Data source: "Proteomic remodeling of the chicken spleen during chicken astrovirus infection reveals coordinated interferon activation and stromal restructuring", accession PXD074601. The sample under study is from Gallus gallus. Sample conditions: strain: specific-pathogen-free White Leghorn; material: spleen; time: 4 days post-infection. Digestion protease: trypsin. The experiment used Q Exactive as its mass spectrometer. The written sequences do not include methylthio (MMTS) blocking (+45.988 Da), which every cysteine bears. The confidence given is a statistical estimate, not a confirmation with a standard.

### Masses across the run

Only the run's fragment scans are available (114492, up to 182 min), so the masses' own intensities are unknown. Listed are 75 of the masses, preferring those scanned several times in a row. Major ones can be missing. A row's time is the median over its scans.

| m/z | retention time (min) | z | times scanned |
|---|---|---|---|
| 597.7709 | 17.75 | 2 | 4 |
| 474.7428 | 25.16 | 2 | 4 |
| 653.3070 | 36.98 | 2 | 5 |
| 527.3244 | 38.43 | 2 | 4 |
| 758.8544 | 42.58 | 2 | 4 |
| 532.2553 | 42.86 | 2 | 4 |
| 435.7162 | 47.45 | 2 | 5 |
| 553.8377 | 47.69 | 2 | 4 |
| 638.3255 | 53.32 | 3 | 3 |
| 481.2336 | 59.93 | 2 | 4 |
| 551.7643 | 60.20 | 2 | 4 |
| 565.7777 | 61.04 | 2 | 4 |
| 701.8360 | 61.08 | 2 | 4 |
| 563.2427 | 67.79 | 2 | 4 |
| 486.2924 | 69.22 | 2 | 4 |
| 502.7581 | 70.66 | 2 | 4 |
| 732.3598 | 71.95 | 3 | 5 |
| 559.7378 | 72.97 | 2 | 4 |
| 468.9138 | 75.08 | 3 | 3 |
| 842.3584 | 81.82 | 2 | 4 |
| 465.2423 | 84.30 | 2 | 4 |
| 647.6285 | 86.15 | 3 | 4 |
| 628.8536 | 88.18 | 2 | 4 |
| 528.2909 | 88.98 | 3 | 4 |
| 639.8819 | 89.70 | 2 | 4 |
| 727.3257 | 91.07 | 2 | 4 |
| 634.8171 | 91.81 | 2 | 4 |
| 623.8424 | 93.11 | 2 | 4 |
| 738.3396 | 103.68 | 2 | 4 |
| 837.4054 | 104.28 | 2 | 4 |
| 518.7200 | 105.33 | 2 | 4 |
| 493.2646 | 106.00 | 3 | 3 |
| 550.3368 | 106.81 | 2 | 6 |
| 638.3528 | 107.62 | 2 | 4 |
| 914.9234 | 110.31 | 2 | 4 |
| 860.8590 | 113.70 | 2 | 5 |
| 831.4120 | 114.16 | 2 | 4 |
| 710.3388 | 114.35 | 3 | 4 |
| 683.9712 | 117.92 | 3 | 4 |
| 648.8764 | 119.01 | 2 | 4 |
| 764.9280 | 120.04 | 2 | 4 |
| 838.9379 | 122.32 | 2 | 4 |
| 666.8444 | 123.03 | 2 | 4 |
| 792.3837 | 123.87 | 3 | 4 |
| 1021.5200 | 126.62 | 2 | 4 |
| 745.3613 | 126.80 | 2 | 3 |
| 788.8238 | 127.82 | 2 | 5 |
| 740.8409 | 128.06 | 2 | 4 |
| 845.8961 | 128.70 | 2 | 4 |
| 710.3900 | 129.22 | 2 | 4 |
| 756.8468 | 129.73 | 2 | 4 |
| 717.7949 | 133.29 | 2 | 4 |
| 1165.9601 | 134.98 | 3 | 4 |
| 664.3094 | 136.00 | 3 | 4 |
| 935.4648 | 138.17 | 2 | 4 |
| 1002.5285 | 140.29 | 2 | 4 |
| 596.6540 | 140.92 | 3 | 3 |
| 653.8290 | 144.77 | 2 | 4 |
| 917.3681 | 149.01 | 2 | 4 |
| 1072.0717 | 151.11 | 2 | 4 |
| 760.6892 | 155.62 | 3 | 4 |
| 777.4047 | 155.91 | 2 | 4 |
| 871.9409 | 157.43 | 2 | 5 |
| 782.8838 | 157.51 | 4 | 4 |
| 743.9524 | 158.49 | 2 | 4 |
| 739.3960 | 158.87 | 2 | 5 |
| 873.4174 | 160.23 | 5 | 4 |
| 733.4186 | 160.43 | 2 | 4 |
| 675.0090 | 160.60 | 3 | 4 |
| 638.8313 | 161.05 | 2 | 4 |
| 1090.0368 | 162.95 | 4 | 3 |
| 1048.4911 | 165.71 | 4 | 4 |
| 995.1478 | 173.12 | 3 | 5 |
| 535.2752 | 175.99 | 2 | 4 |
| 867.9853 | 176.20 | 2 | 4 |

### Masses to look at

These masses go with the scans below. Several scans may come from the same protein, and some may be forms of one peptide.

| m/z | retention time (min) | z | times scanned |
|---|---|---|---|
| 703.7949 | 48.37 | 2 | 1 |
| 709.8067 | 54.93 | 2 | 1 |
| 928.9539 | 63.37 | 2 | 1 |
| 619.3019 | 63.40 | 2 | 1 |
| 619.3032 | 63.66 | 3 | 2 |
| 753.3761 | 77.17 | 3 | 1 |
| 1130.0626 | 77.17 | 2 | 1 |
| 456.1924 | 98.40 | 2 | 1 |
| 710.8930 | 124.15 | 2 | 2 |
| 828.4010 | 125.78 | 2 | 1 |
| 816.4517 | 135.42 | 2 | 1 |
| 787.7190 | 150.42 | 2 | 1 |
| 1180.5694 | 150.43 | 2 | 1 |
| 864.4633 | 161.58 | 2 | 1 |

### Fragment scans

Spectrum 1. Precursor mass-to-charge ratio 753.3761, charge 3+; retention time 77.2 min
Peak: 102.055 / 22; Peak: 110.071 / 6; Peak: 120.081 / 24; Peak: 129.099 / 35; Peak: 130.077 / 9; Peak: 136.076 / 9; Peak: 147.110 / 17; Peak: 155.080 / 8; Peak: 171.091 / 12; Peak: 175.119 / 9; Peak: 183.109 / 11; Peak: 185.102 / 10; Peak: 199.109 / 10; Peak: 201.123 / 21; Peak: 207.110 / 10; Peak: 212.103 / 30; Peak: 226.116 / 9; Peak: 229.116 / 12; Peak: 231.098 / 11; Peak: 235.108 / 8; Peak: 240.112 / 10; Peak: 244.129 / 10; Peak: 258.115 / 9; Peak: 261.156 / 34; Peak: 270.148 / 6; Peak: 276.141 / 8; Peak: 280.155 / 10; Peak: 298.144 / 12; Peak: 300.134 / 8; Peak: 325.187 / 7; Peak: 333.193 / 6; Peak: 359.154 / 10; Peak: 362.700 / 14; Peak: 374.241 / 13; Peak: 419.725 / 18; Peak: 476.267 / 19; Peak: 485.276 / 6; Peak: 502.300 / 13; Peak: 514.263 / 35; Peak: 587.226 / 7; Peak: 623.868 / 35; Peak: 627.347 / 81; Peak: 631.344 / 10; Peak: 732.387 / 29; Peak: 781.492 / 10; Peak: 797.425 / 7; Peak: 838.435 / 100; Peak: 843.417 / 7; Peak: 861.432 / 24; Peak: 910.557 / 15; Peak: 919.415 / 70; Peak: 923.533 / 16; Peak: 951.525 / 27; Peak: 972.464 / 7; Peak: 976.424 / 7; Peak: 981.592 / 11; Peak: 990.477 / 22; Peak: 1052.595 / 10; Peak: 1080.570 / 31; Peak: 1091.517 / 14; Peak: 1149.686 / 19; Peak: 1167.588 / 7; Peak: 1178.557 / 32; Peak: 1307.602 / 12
Annotation:
102.06,immonium E
147.11,y1
212.10,internal-PN
231.10,internal-TE
244.13,y2-17
261.16,y2
325.19,internal-LPN
359.15,internal-TEQ
362.70,b6(2+)
374.24,y3
419.73,b7(2+)
476.27,b8(2+)
485.28,y4-17
502.30,y4
514.26,b4
627.35,b5
631.34,y5
732.39,y6
838.44,b7
843.42,y7-18
861.43,y7
923.53,a8
951.53,b8
972.46,y8-18
990.48,y8
1080.57,b9
1091.52,y9
1167.59,b10
1178.56,y10
1307.60,y11
Peptide candidates:
- IREDLPNLESTEETEQINK	0.99
From: Vacuolar protein sorting-associated protein 35 (VPS35, A0A8V0ZWE2)

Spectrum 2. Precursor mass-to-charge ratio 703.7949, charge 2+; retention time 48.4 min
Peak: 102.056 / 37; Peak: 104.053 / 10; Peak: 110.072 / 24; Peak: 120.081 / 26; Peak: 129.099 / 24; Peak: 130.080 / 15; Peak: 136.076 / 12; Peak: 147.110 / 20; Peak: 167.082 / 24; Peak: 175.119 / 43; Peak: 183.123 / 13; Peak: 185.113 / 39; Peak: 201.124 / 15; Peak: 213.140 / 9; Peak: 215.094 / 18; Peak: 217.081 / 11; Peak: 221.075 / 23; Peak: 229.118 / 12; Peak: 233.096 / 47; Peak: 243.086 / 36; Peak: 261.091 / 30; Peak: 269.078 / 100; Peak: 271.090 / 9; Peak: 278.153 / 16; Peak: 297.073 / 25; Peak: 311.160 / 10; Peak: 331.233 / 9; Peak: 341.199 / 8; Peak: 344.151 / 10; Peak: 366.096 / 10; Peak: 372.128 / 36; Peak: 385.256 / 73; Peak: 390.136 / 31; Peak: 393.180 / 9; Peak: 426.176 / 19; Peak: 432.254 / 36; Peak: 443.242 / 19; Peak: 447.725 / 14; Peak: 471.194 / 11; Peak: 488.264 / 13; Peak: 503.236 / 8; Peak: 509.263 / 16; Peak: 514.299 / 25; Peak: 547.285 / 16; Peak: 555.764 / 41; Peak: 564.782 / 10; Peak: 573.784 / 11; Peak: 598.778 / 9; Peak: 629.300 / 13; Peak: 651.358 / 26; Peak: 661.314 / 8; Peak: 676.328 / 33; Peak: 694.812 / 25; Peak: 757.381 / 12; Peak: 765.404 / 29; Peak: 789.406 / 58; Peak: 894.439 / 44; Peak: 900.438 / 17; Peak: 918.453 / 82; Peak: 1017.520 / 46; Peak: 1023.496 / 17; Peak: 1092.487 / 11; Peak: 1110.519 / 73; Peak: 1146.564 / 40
Annotation:
102.06,immonium E
110.07,immonium H
120.08,immonium F
175.12,y1
269.08,a2
297.07,b2
366.10,b3-18
385.26,y3
447.73,y7(2+)
514.30,y4
555.76,y9(2+)
629.30,y10(2+)
651.36,y5
765.40,y6
894.44,y7
1023.50,y8
1110.52,y9
Peptide candidates:
- CFSEENHEPLR	0.99
From: Vacuolar protein sorting-associated protein 35 (VPS35, A0A8V0ZWE2)
Likely co-fragmented peptide: EMEVELEDERK, charge 2, m/z 703.83; its peaks: b2 261.09, b3 390.14, y3 432.25, y4 547.29, y5 676.33, y6 789.41, y7 918.45, y8 1017.52, y9 1146.56

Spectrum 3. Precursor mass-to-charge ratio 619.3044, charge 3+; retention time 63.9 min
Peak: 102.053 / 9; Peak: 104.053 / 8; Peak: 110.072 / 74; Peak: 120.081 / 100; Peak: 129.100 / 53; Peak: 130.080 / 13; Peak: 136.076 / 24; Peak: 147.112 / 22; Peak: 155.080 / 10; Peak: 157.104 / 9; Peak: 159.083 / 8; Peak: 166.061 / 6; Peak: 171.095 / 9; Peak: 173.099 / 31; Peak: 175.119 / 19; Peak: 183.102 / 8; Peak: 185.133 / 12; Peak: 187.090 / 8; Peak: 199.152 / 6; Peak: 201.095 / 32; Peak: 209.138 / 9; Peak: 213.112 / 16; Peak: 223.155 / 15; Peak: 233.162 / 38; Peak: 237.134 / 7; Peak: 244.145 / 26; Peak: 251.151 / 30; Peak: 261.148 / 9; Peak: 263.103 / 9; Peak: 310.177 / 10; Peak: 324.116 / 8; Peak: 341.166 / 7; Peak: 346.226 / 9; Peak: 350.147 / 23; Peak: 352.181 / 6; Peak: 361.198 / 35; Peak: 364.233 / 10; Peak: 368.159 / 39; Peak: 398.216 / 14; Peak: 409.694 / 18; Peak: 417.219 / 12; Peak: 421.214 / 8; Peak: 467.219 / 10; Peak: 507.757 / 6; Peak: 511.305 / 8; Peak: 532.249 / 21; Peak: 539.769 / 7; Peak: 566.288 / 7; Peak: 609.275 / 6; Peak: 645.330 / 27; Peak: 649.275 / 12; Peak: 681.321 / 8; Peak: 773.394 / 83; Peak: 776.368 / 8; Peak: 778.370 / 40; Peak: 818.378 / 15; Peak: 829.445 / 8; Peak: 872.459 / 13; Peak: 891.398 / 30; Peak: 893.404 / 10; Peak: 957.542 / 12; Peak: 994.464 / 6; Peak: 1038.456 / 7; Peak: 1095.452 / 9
Annotation:
110.07,immonium H
120.08,immonium F
136.08,immonium Y
147.11,y1
233.16,a2
310.18,y2
341.17,y5(2+)
364.23,internal-IHL
398.22,b3
421.21,y3-17
511.31,b4
539.77,b9(2+)
566.29,y4
681.32,y5
778.37,y6
893.40,y7
1095.45,y9
Peptide candidates:
- FIHLLHSDDPDQQYK	0.99
From: Vacuolar protein sorting-associated protein 35 (VPS35, A0A8V0ZWE2)

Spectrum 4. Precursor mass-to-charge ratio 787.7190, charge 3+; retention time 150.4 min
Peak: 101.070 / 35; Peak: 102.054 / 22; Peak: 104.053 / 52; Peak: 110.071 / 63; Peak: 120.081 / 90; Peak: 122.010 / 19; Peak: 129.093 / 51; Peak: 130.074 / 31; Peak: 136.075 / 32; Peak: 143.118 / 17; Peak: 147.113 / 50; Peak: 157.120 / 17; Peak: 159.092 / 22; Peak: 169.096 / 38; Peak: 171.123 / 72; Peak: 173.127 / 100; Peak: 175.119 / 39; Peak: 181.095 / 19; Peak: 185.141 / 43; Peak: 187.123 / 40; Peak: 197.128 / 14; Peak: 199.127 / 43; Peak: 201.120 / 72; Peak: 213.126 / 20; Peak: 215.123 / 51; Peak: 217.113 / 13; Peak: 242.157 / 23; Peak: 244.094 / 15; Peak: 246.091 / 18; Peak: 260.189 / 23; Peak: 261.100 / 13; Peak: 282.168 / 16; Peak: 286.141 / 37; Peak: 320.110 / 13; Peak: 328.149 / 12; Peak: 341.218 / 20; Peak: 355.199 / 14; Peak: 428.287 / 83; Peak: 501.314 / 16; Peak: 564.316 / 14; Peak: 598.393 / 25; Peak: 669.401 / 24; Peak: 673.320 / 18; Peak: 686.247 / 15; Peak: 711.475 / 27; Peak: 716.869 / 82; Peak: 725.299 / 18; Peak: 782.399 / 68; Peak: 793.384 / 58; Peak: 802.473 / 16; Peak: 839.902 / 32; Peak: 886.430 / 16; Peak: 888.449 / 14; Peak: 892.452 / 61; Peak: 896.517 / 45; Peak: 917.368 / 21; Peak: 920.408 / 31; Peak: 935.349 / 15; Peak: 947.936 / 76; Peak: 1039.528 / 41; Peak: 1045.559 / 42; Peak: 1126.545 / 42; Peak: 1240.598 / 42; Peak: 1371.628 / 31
Annotation:
101.07,a1
102.05,immonium E
104.05,immonium M
147.11,y1
244.09,b2
428.29,y4
598.39,y6
686.25,b6-17
711.48,y7
935.35,b8
Peptide candidates:
- QDMEQAMTPTEMANALGLPALK picked at isotope +1	0.75
From: ADP-ribosylation factor-like protein 1 (ARL1, A0A1L1RMP9), if the peptide is right

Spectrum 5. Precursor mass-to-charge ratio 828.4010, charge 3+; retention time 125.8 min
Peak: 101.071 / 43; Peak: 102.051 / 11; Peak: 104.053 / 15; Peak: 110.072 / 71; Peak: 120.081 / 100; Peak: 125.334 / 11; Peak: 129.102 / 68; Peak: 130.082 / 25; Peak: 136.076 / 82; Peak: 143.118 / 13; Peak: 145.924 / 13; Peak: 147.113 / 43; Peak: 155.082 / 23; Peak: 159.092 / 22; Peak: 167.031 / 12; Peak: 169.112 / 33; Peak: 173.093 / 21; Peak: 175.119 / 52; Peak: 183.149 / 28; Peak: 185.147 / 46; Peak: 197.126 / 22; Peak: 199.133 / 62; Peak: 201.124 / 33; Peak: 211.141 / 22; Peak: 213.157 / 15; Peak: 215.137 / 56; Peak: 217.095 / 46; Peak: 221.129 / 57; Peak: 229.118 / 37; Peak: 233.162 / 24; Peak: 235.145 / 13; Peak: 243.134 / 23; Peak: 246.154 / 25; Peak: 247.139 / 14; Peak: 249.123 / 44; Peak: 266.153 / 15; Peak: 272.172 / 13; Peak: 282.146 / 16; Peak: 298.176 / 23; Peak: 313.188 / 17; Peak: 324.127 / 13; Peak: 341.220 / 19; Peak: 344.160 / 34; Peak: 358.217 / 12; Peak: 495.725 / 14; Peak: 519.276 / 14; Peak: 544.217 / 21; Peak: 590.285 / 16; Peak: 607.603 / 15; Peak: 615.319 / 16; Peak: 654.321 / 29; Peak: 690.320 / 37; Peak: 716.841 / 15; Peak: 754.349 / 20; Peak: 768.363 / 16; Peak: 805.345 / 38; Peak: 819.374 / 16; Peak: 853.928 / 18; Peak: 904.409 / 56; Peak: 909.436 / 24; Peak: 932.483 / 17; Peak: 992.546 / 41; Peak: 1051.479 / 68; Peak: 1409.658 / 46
Annotation: -
Peptide candidates: not identified

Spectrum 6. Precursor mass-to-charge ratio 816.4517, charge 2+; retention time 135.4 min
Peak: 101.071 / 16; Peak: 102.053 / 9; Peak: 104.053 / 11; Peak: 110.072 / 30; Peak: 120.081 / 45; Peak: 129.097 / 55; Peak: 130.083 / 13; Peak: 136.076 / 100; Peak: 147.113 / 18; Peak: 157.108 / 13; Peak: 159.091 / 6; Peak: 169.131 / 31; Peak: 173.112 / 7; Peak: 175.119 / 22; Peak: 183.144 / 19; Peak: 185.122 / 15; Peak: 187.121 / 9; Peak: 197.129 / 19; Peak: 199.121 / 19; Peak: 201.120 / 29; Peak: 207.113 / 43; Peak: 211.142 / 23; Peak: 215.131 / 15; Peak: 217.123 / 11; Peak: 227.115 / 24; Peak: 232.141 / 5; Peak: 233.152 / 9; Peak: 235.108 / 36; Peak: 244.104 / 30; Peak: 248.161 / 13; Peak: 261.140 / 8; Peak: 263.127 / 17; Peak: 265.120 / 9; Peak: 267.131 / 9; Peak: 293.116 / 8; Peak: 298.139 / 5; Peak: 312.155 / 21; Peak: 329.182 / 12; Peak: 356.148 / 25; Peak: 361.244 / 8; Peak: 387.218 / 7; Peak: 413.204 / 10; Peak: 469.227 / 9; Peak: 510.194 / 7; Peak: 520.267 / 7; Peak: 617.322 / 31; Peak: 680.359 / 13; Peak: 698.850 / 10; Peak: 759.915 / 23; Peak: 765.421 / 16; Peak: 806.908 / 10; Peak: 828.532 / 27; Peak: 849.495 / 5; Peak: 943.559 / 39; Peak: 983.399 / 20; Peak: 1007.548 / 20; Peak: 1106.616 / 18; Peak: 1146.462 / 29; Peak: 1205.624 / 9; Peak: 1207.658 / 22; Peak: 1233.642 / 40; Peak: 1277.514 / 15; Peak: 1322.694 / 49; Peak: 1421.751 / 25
Annotation:
136.08,immonium Y
157.11,y1-18
175.12,y1
211.14,b2
312.16,internal-PVD
413.20,internal-PVDT
759.92,y13(2+)
828.53,y7
943.56,y8
1106.62,y9
1207.66,y10
1322.69,y11
1421.75,y12
Peptide candidates:
- IPVDTYN[+0.9840]NILTVLR	0.95
From: Vacuolar protein sorting-associated protein 35 (VPS35, A0A8V0ZWE2)

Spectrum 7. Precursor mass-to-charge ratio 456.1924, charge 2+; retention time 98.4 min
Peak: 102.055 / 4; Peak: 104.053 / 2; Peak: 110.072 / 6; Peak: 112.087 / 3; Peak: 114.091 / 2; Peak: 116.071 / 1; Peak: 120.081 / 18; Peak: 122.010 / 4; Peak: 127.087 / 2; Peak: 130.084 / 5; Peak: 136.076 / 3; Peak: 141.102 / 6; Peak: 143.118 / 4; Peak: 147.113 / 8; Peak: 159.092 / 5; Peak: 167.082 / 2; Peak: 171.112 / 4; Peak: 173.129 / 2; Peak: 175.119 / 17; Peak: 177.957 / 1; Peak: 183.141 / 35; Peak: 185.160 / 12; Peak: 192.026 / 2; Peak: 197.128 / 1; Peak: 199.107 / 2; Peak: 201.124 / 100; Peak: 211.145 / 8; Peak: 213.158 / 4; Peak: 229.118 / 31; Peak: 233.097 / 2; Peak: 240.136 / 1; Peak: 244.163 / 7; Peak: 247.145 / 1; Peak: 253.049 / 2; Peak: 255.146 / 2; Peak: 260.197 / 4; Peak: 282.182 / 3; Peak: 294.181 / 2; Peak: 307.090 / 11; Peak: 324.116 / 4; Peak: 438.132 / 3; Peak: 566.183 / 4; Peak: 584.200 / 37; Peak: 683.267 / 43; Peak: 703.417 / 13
Annotation:
102.06,immonium E
104.05,immonium M
112.09,immonium R-17
175.12,y1
201.12,a2
213.16,internal-LV
229.12,b2
307.09,y2-17
324.12,y2
438.13,y3-17
566.18,y4-18
584.20,y4
683.27,y5
Peptide candidates:
- DLVEMCR	0.90
From: Vacuolar protein sorting-associated protein 35 (VPS35, A0A8V0ZWE2)

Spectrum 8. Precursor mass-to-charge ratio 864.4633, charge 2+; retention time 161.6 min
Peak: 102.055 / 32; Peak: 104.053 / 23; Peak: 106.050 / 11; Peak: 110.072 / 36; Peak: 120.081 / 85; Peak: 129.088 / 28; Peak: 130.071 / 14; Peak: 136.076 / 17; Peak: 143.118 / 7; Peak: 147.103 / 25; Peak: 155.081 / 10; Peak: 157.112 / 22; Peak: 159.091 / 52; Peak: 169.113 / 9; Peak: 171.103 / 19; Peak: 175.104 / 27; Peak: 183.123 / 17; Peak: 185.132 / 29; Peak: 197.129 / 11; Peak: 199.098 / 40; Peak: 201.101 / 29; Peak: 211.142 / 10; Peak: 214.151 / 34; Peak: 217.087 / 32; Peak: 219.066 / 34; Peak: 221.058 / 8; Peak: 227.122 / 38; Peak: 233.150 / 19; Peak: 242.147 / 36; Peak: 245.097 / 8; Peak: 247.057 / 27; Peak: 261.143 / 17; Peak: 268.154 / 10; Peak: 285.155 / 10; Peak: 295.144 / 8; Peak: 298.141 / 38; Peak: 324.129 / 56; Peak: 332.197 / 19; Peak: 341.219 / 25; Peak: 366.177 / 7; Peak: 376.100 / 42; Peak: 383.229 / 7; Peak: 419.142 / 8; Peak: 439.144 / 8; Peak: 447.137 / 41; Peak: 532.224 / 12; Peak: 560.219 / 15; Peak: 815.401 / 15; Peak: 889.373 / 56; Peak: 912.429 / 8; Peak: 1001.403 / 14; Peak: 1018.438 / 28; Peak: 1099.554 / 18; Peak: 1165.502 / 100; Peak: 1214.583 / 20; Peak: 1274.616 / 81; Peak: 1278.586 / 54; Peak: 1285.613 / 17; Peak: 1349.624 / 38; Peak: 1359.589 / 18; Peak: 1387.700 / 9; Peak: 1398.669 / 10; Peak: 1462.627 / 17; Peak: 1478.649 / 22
Annotation: -
Peptide candidates: unknown

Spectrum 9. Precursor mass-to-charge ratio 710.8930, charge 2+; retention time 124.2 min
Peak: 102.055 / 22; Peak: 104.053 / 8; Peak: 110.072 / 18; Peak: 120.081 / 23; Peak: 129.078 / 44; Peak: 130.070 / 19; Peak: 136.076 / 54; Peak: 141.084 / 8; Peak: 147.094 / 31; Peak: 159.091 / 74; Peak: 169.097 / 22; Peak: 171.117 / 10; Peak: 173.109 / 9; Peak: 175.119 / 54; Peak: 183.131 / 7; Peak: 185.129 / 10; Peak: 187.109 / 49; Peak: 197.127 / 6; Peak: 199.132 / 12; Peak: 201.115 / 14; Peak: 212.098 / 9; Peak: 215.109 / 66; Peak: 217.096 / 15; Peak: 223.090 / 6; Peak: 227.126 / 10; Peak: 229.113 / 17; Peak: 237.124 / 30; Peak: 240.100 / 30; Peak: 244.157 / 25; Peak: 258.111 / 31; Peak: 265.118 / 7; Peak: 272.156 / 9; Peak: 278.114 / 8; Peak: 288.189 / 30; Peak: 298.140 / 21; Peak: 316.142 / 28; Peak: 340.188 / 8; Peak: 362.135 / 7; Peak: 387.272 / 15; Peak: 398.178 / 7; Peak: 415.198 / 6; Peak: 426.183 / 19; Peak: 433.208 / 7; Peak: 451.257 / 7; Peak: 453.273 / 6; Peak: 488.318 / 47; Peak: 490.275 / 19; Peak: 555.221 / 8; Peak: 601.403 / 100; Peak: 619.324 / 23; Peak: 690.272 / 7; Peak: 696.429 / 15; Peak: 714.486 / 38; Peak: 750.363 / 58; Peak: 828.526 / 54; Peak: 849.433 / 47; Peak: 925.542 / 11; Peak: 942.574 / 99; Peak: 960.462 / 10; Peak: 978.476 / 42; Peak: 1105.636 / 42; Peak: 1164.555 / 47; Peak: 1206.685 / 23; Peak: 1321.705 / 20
Annotation:
136.08,immonium Y
175.12,y1
187.11,a2
298.14,b3-18
387.27,y3
488.32,y4
601.40,y5
690.27,b6-17
714.49,y6
828.53,y7
925.54,y8-17
942.57,y8
1105.64,y9
1206.69,y10
1321.71,y11
Peptide candidates:
- VDTYNNILTVLR	0.99
From: Vacuolar protein sorting-associated protein 35 (VPS35, A0A8V0ZWE2)

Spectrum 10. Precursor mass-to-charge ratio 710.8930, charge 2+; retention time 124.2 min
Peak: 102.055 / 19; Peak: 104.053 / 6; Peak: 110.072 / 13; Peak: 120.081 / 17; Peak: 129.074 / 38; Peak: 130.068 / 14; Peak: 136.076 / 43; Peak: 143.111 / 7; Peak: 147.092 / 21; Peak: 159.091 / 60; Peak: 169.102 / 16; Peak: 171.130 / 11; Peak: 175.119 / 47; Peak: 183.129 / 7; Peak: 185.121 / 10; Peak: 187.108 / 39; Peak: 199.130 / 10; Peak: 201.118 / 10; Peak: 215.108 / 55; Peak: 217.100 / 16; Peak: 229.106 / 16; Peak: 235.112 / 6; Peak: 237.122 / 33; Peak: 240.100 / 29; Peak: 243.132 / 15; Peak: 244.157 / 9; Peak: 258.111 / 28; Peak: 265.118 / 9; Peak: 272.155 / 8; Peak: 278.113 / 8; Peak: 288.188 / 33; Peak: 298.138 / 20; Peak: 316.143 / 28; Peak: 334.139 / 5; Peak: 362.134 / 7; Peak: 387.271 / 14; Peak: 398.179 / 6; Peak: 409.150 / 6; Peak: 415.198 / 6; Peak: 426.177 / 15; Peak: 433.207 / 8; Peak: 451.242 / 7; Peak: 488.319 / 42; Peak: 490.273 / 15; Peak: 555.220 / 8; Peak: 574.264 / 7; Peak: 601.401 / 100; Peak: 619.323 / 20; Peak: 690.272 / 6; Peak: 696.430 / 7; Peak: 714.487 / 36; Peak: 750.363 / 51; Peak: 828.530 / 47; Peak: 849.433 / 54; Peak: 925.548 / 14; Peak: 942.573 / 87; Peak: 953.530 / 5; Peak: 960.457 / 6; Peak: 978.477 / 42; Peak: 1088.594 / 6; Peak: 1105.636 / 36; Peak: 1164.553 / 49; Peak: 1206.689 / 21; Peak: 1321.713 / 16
The same precursor as scan 9 and at about the same time. Shared peaks include scan 9's y4, y5, y6, y7, y8, y9, y10 and y11.
Annotation:
136.08,immonium Y
175.12,y1
187.11,a2
298.14,b3-18
387.27,y3
488.32,y4
601.40,y5
690.27,b6-17
714.49,y6
828.53,y7
925.55,y8-17
942.57,y8
1105.64,y9
1206.69,y10
1321.71,y11
Peptide candidates:
- VDTYNNILTVLR	0.99
From: Vacuolar protein sorting-associated protein 35 (VPS35, A0A8V0ZWE2)

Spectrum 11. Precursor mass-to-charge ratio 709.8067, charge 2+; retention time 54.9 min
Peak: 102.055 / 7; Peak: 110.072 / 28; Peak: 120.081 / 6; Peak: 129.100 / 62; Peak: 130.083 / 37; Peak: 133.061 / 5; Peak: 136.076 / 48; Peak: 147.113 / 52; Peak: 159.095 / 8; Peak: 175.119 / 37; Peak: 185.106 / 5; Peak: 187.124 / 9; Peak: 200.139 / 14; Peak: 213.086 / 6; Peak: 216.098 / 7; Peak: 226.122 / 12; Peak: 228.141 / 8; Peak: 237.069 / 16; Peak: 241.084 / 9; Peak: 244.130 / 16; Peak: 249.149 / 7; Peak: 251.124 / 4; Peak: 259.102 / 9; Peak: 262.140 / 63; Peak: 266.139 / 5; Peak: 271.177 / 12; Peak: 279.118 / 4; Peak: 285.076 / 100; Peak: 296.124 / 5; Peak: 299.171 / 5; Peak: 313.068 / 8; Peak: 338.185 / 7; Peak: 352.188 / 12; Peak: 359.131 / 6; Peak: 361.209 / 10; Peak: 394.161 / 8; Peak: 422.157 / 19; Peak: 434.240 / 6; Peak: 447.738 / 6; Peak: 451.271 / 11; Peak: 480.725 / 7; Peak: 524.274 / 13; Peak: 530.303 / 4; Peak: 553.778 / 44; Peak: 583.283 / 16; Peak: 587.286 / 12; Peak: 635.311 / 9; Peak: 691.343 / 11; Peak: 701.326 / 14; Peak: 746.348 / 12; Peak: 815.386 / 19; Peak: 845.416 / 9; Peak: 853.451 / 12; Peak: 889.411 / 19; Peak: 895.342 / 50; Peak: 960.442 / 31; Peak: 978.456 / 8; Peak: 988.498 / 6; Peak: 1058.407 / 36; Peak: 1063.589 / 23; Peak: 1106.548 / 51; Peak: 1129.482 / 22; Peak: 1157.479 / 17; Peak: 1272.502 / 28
Annotation:
136.08,immonium Y
147.11,y1
213.09,internal-PD
244.13,y2-18
262.14,y2
285.08,a2
313.07,b2
361.21,y3
447.74,y7(2+)
524.27,y4
553.78,y9(2+)
583.28,internal-PDRVD
635.31,y10(2+)
746.35,internal-PDRVDY
895.34,b7
1058.41,b8
1106.55,y9
1129.48,a9
1157.48,b9
1272.50,b10
Peptide candidates:
- CYPDRVDYVDK	0.99
From: Vacuolar protein sorting-associated protein 35 (VPS35, A0A8V0ZWE2)

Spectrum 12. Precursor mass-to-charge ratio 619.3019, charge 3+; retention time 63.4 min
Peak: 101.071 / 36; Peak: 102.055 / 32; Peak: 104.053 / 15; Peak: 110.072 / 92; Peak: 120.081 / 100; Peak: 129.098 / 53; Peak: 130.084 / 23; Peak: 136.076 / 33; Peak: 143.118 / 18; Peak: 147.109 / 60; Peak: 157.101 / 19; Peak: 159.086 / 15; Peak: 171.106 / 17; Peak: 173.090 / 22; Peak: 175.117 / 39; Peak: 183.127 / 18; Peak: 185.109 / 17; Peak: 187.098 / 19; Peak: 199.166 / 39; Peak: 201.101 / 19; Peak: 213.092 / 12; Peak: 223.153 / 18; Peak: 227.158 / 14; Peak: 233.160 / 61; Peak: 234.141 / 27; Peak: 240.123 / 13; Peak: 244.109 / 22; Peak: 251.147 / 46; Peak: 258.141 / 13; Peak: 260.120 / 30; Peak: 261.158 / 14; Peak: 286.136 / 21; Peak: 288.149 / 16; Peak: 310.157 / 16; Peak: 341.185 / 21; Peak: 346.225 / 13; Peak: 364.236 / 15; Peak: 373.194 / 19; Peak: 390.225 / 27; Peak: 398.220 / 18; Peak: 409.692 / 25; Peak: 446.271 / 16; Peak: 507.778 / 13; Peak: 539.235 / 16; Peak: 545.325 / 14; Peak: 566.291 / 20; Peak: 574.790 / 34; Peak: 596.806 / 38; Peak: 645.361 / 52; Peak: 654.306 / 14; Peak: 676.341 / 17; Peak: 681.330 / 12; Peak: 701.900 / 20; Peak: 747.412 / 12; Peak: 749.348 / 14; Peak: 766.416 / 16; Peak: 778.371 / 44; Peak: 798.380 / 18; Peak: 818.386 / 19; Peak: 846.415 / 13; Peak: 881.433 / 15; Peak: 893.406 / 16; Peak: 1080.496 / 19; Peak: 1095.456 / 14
The same precursor as scan 3. Recurring here: scan 3's b3, y4, y5, y6, y7 and y9.
Annotation:
101.07,immonium Q
110.07,immonium H
120.08,immonium F
130.08,y1-17
136.08,immonium Y
261.16,b2
364.24,internal-IHL
398.22,b3
539.24,y9-18(2+)
566.29,y4
681.33,y5
778.37,y6
798.38,y13(2+)
846.42,y14-17(2+)
893.41,y7
1095.46,y9
Peptide candidates:
- FIHLLHSDDPDQQYK	0.99
From: Vacuolar protein sorting-associated protein 35 (VPS35, A0A8V0ZWE2)

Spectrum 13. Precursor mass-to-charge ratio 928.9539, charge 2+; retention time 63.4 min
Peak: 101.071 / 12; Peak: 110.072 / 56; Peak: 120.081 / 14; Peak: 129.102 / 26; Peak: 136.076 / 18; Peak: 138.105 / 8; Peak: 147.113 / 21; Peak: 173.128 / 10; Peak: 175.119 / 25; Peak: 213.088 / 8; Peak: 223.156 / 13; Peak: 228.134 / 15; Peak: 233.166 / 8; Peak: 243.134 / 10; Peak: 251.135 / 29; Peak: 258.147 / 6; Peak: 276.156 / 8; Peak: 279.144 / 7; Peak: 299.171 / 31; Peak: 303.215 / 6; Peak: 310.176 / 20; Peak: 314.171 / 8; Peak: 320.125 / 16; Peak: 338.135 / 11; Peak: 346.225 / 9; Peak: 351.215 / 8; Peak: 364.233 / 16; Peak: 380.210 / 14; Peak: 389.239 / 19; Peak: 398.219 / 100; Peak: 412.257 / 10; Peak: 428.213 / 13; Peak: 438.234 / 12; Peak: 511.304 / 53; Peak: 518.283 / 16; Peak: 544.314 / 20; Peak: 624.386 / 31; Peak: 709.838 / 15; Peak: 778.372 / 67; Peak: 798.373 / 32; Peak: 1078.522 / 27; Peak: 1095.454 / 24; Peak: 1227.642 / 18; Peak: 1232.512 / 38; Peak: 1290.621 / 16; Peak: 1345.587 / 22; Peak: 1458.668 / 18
Annotation:
101.07,immonium Q
110.07,immonium H
120.08,immonium F
129.10,y1-18
136.08,immonium Y
147.11,y1
213.09,internal-DP
233.17,a2
310.18,y2
364.23,internal-IHL
380.21,b3-18
398.22,b3
438.23,y3
511.30,b4
624.39,b5
709.84,b12(2+)
778.37,y6
798.37,y13(2+)
1078.52,b9
1095.45,y9
1232.51,y10
1290.62,b11
1345.59,y11
1458.67,y12
Peptide candidates:
- FIHLLHSDDPDQQYK picked at isotope +1	0.99
From: Vacuolar protein sorting-associated protein 35 (VPS35, A0A8V0ZWE2)

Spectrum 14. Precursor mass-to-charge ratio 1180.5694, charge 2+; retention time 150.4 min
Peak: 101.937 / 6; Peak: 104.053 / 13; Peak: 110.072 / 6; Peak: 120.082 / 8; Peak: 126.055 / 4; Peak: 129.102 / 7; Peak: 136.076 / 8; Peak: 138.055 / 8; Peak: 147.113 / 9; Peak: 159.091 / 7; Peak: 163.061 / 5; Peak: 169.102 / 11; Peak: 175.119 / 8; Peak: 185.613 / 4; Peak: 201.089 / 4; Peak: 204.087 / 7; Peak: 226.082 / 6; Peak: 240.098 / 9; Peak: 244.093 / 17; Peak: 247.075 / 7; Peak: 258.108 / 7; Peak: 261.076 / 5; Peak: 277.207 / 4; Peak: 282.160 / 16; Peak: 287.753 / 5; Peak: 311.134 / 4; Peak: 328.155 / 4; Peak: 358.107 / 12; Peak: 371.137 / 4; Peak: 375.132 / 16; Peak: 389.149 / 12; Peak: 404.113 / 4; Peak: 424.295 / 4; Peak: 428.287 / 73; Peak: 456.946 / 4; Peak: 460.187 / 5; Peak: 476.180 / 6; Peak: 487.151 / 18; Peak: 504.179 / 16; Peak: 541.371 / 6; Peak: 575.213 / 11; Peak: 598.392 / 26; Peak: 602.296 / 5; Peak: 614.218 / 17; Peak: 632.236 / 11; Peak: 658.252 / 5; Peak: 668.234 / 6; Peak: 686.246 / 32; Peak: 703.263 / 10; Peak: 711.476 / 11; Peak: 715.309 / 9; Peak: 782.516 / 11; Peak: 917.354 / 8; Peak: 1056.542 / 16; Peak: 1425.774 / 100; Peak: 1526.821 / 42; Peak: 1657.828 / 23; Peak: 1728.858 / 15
Annotation:
104.05,immonium M
129.10,y1-18
147.11,y1
226.08,b2-18
240.10,internal-EQ-18
244.09,b2
247.08,internal-DM
258.11,internal-EQ
358.11,b3-17
371.14,internal-MEQ-18
375.13,b3
389.15,internal-MEQ
428.29,y4
460.19,internal-MEQA
476.18,a4
487.15,b4-17
504.18,b4
541.37,y5
598.39,y6
614.22,b5-18
632.24,b5
686.25,b6-17
703.26,b6
711.48,y7
782.52,y8
917.35,b8-18
1425.77,y14
1526.82,y15
Peptide candidates:
- QDMEQAMTPTEMANALGLPALK	0.99
From: ADP-ribosylation factor-like protein 1 (ARL1, A0A1L1RMP9)

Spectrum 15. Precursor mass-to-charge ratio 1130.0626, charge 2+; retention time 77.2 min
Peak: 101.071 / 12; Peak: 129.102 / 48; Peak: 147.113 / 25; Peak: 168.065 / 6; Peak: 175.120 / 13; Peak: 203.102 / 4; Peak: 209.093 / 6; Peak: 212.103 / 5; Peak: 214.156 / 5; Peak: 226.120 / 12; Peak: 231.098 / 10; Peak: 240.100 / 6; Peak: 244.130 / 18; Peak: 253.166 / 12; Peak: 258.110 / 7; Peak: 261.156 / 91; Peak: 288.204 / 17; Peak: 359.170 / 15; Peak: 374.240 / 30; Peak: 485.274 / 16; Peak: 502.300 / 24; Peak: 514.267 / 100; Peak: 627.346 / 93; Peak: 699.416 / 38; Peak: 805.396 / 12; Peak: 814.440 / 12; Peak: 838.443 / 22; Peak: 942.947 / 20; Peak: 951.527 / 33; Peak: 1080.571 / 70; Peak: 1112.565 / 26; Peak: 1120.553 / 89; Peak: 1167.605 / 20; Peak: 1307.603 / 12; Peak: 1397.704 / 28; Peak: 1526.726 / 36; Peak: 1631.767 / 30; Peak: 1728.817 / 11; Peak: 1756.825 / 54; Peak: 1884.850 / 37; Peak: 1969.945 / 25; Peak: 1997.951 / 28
Annotation:
101.07,immonium Q
129.10,y1-18
147.11,y1
203.10,internal-TE-28
212.10,internal-PN
231.10,internal-TE
240.10,internal-EQ-18
244.13,y2-17
253.17,b2-17
258.11,internal-EQ
261.16,y2
374.24,y3
485.27,y4-17
502.30,y4
514.27,b4
627.35,b5
805.40,b14-18(2+)
838.44,b7
942.95,b16(2+)
951.53,b8
1080.57,b9
1120.55,p-18(2+)
1167.61,b10
1307.60,y11
1397.70,b12
1526.73,b13
1631.77,y14
1756.83,b15
1997.95,b17
Peptide candidates:
- IREDLPNLESTEETEQINK picked at isotope +1	0.99
From: Vacuolar protein sorting-associated protein 35 (VPS35, A0A8V0ZWE2)

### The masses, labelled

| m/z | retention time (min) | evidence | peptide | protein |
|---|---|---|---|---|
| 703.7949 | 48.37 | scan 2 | CFSEENHEPLR | VPS35 |
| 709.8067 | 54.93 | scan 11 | CYPDRVDYVDK | VPS35 |
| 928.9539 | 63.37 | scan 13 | FIHLLHSDDPDQQYK picked at isotope +1 | VPS35 |
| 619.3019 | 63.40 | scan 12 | FIHLLHSDDPDQQYK | VPS35 |
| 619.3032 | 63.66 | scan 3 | FIHLLHSDDPDQQYK | VPS35 |
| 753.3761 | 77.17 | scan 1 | IREDLPNLESTEETEQINK | VPS35 |
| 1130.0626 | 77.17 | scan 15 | IREDLPNLESTEETEQINK picked at isotope +1 | VPS35 |
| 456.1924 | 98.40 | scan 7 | DLVEMCR | VPS35 |
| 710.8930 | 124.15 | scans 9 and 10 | VDTYNNILTVLR | VPS35 |
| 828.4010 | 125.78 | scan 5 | unlabelled | - |
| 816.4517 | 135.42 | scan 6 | IPVDTYN[+0.9840]NILTVLR | VPS35 |
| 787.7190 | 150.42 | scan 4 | QDMEQAMTPTEMANALGLPALK picked at isotope +1 (uncertain) | ARL1, if the peptide is right |
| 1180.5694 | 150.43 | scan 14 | QDMEQAMTPTEMANALGLPALK | ARL1 |
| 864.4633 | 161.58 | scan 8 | unlabelled | - |

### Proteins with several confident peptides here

- Scans 1, 2, 3, 6, 7, 9, 10, 11, 12, 13 and 15: 7 peptides of Vacuolar protein sorting-associated protein 35 (VPS35, A0A8V0ZWE2). These scans cover residues 132-138, 361-371, 404-417, 494-508, 640-650 and 750-768 of its 799 residues.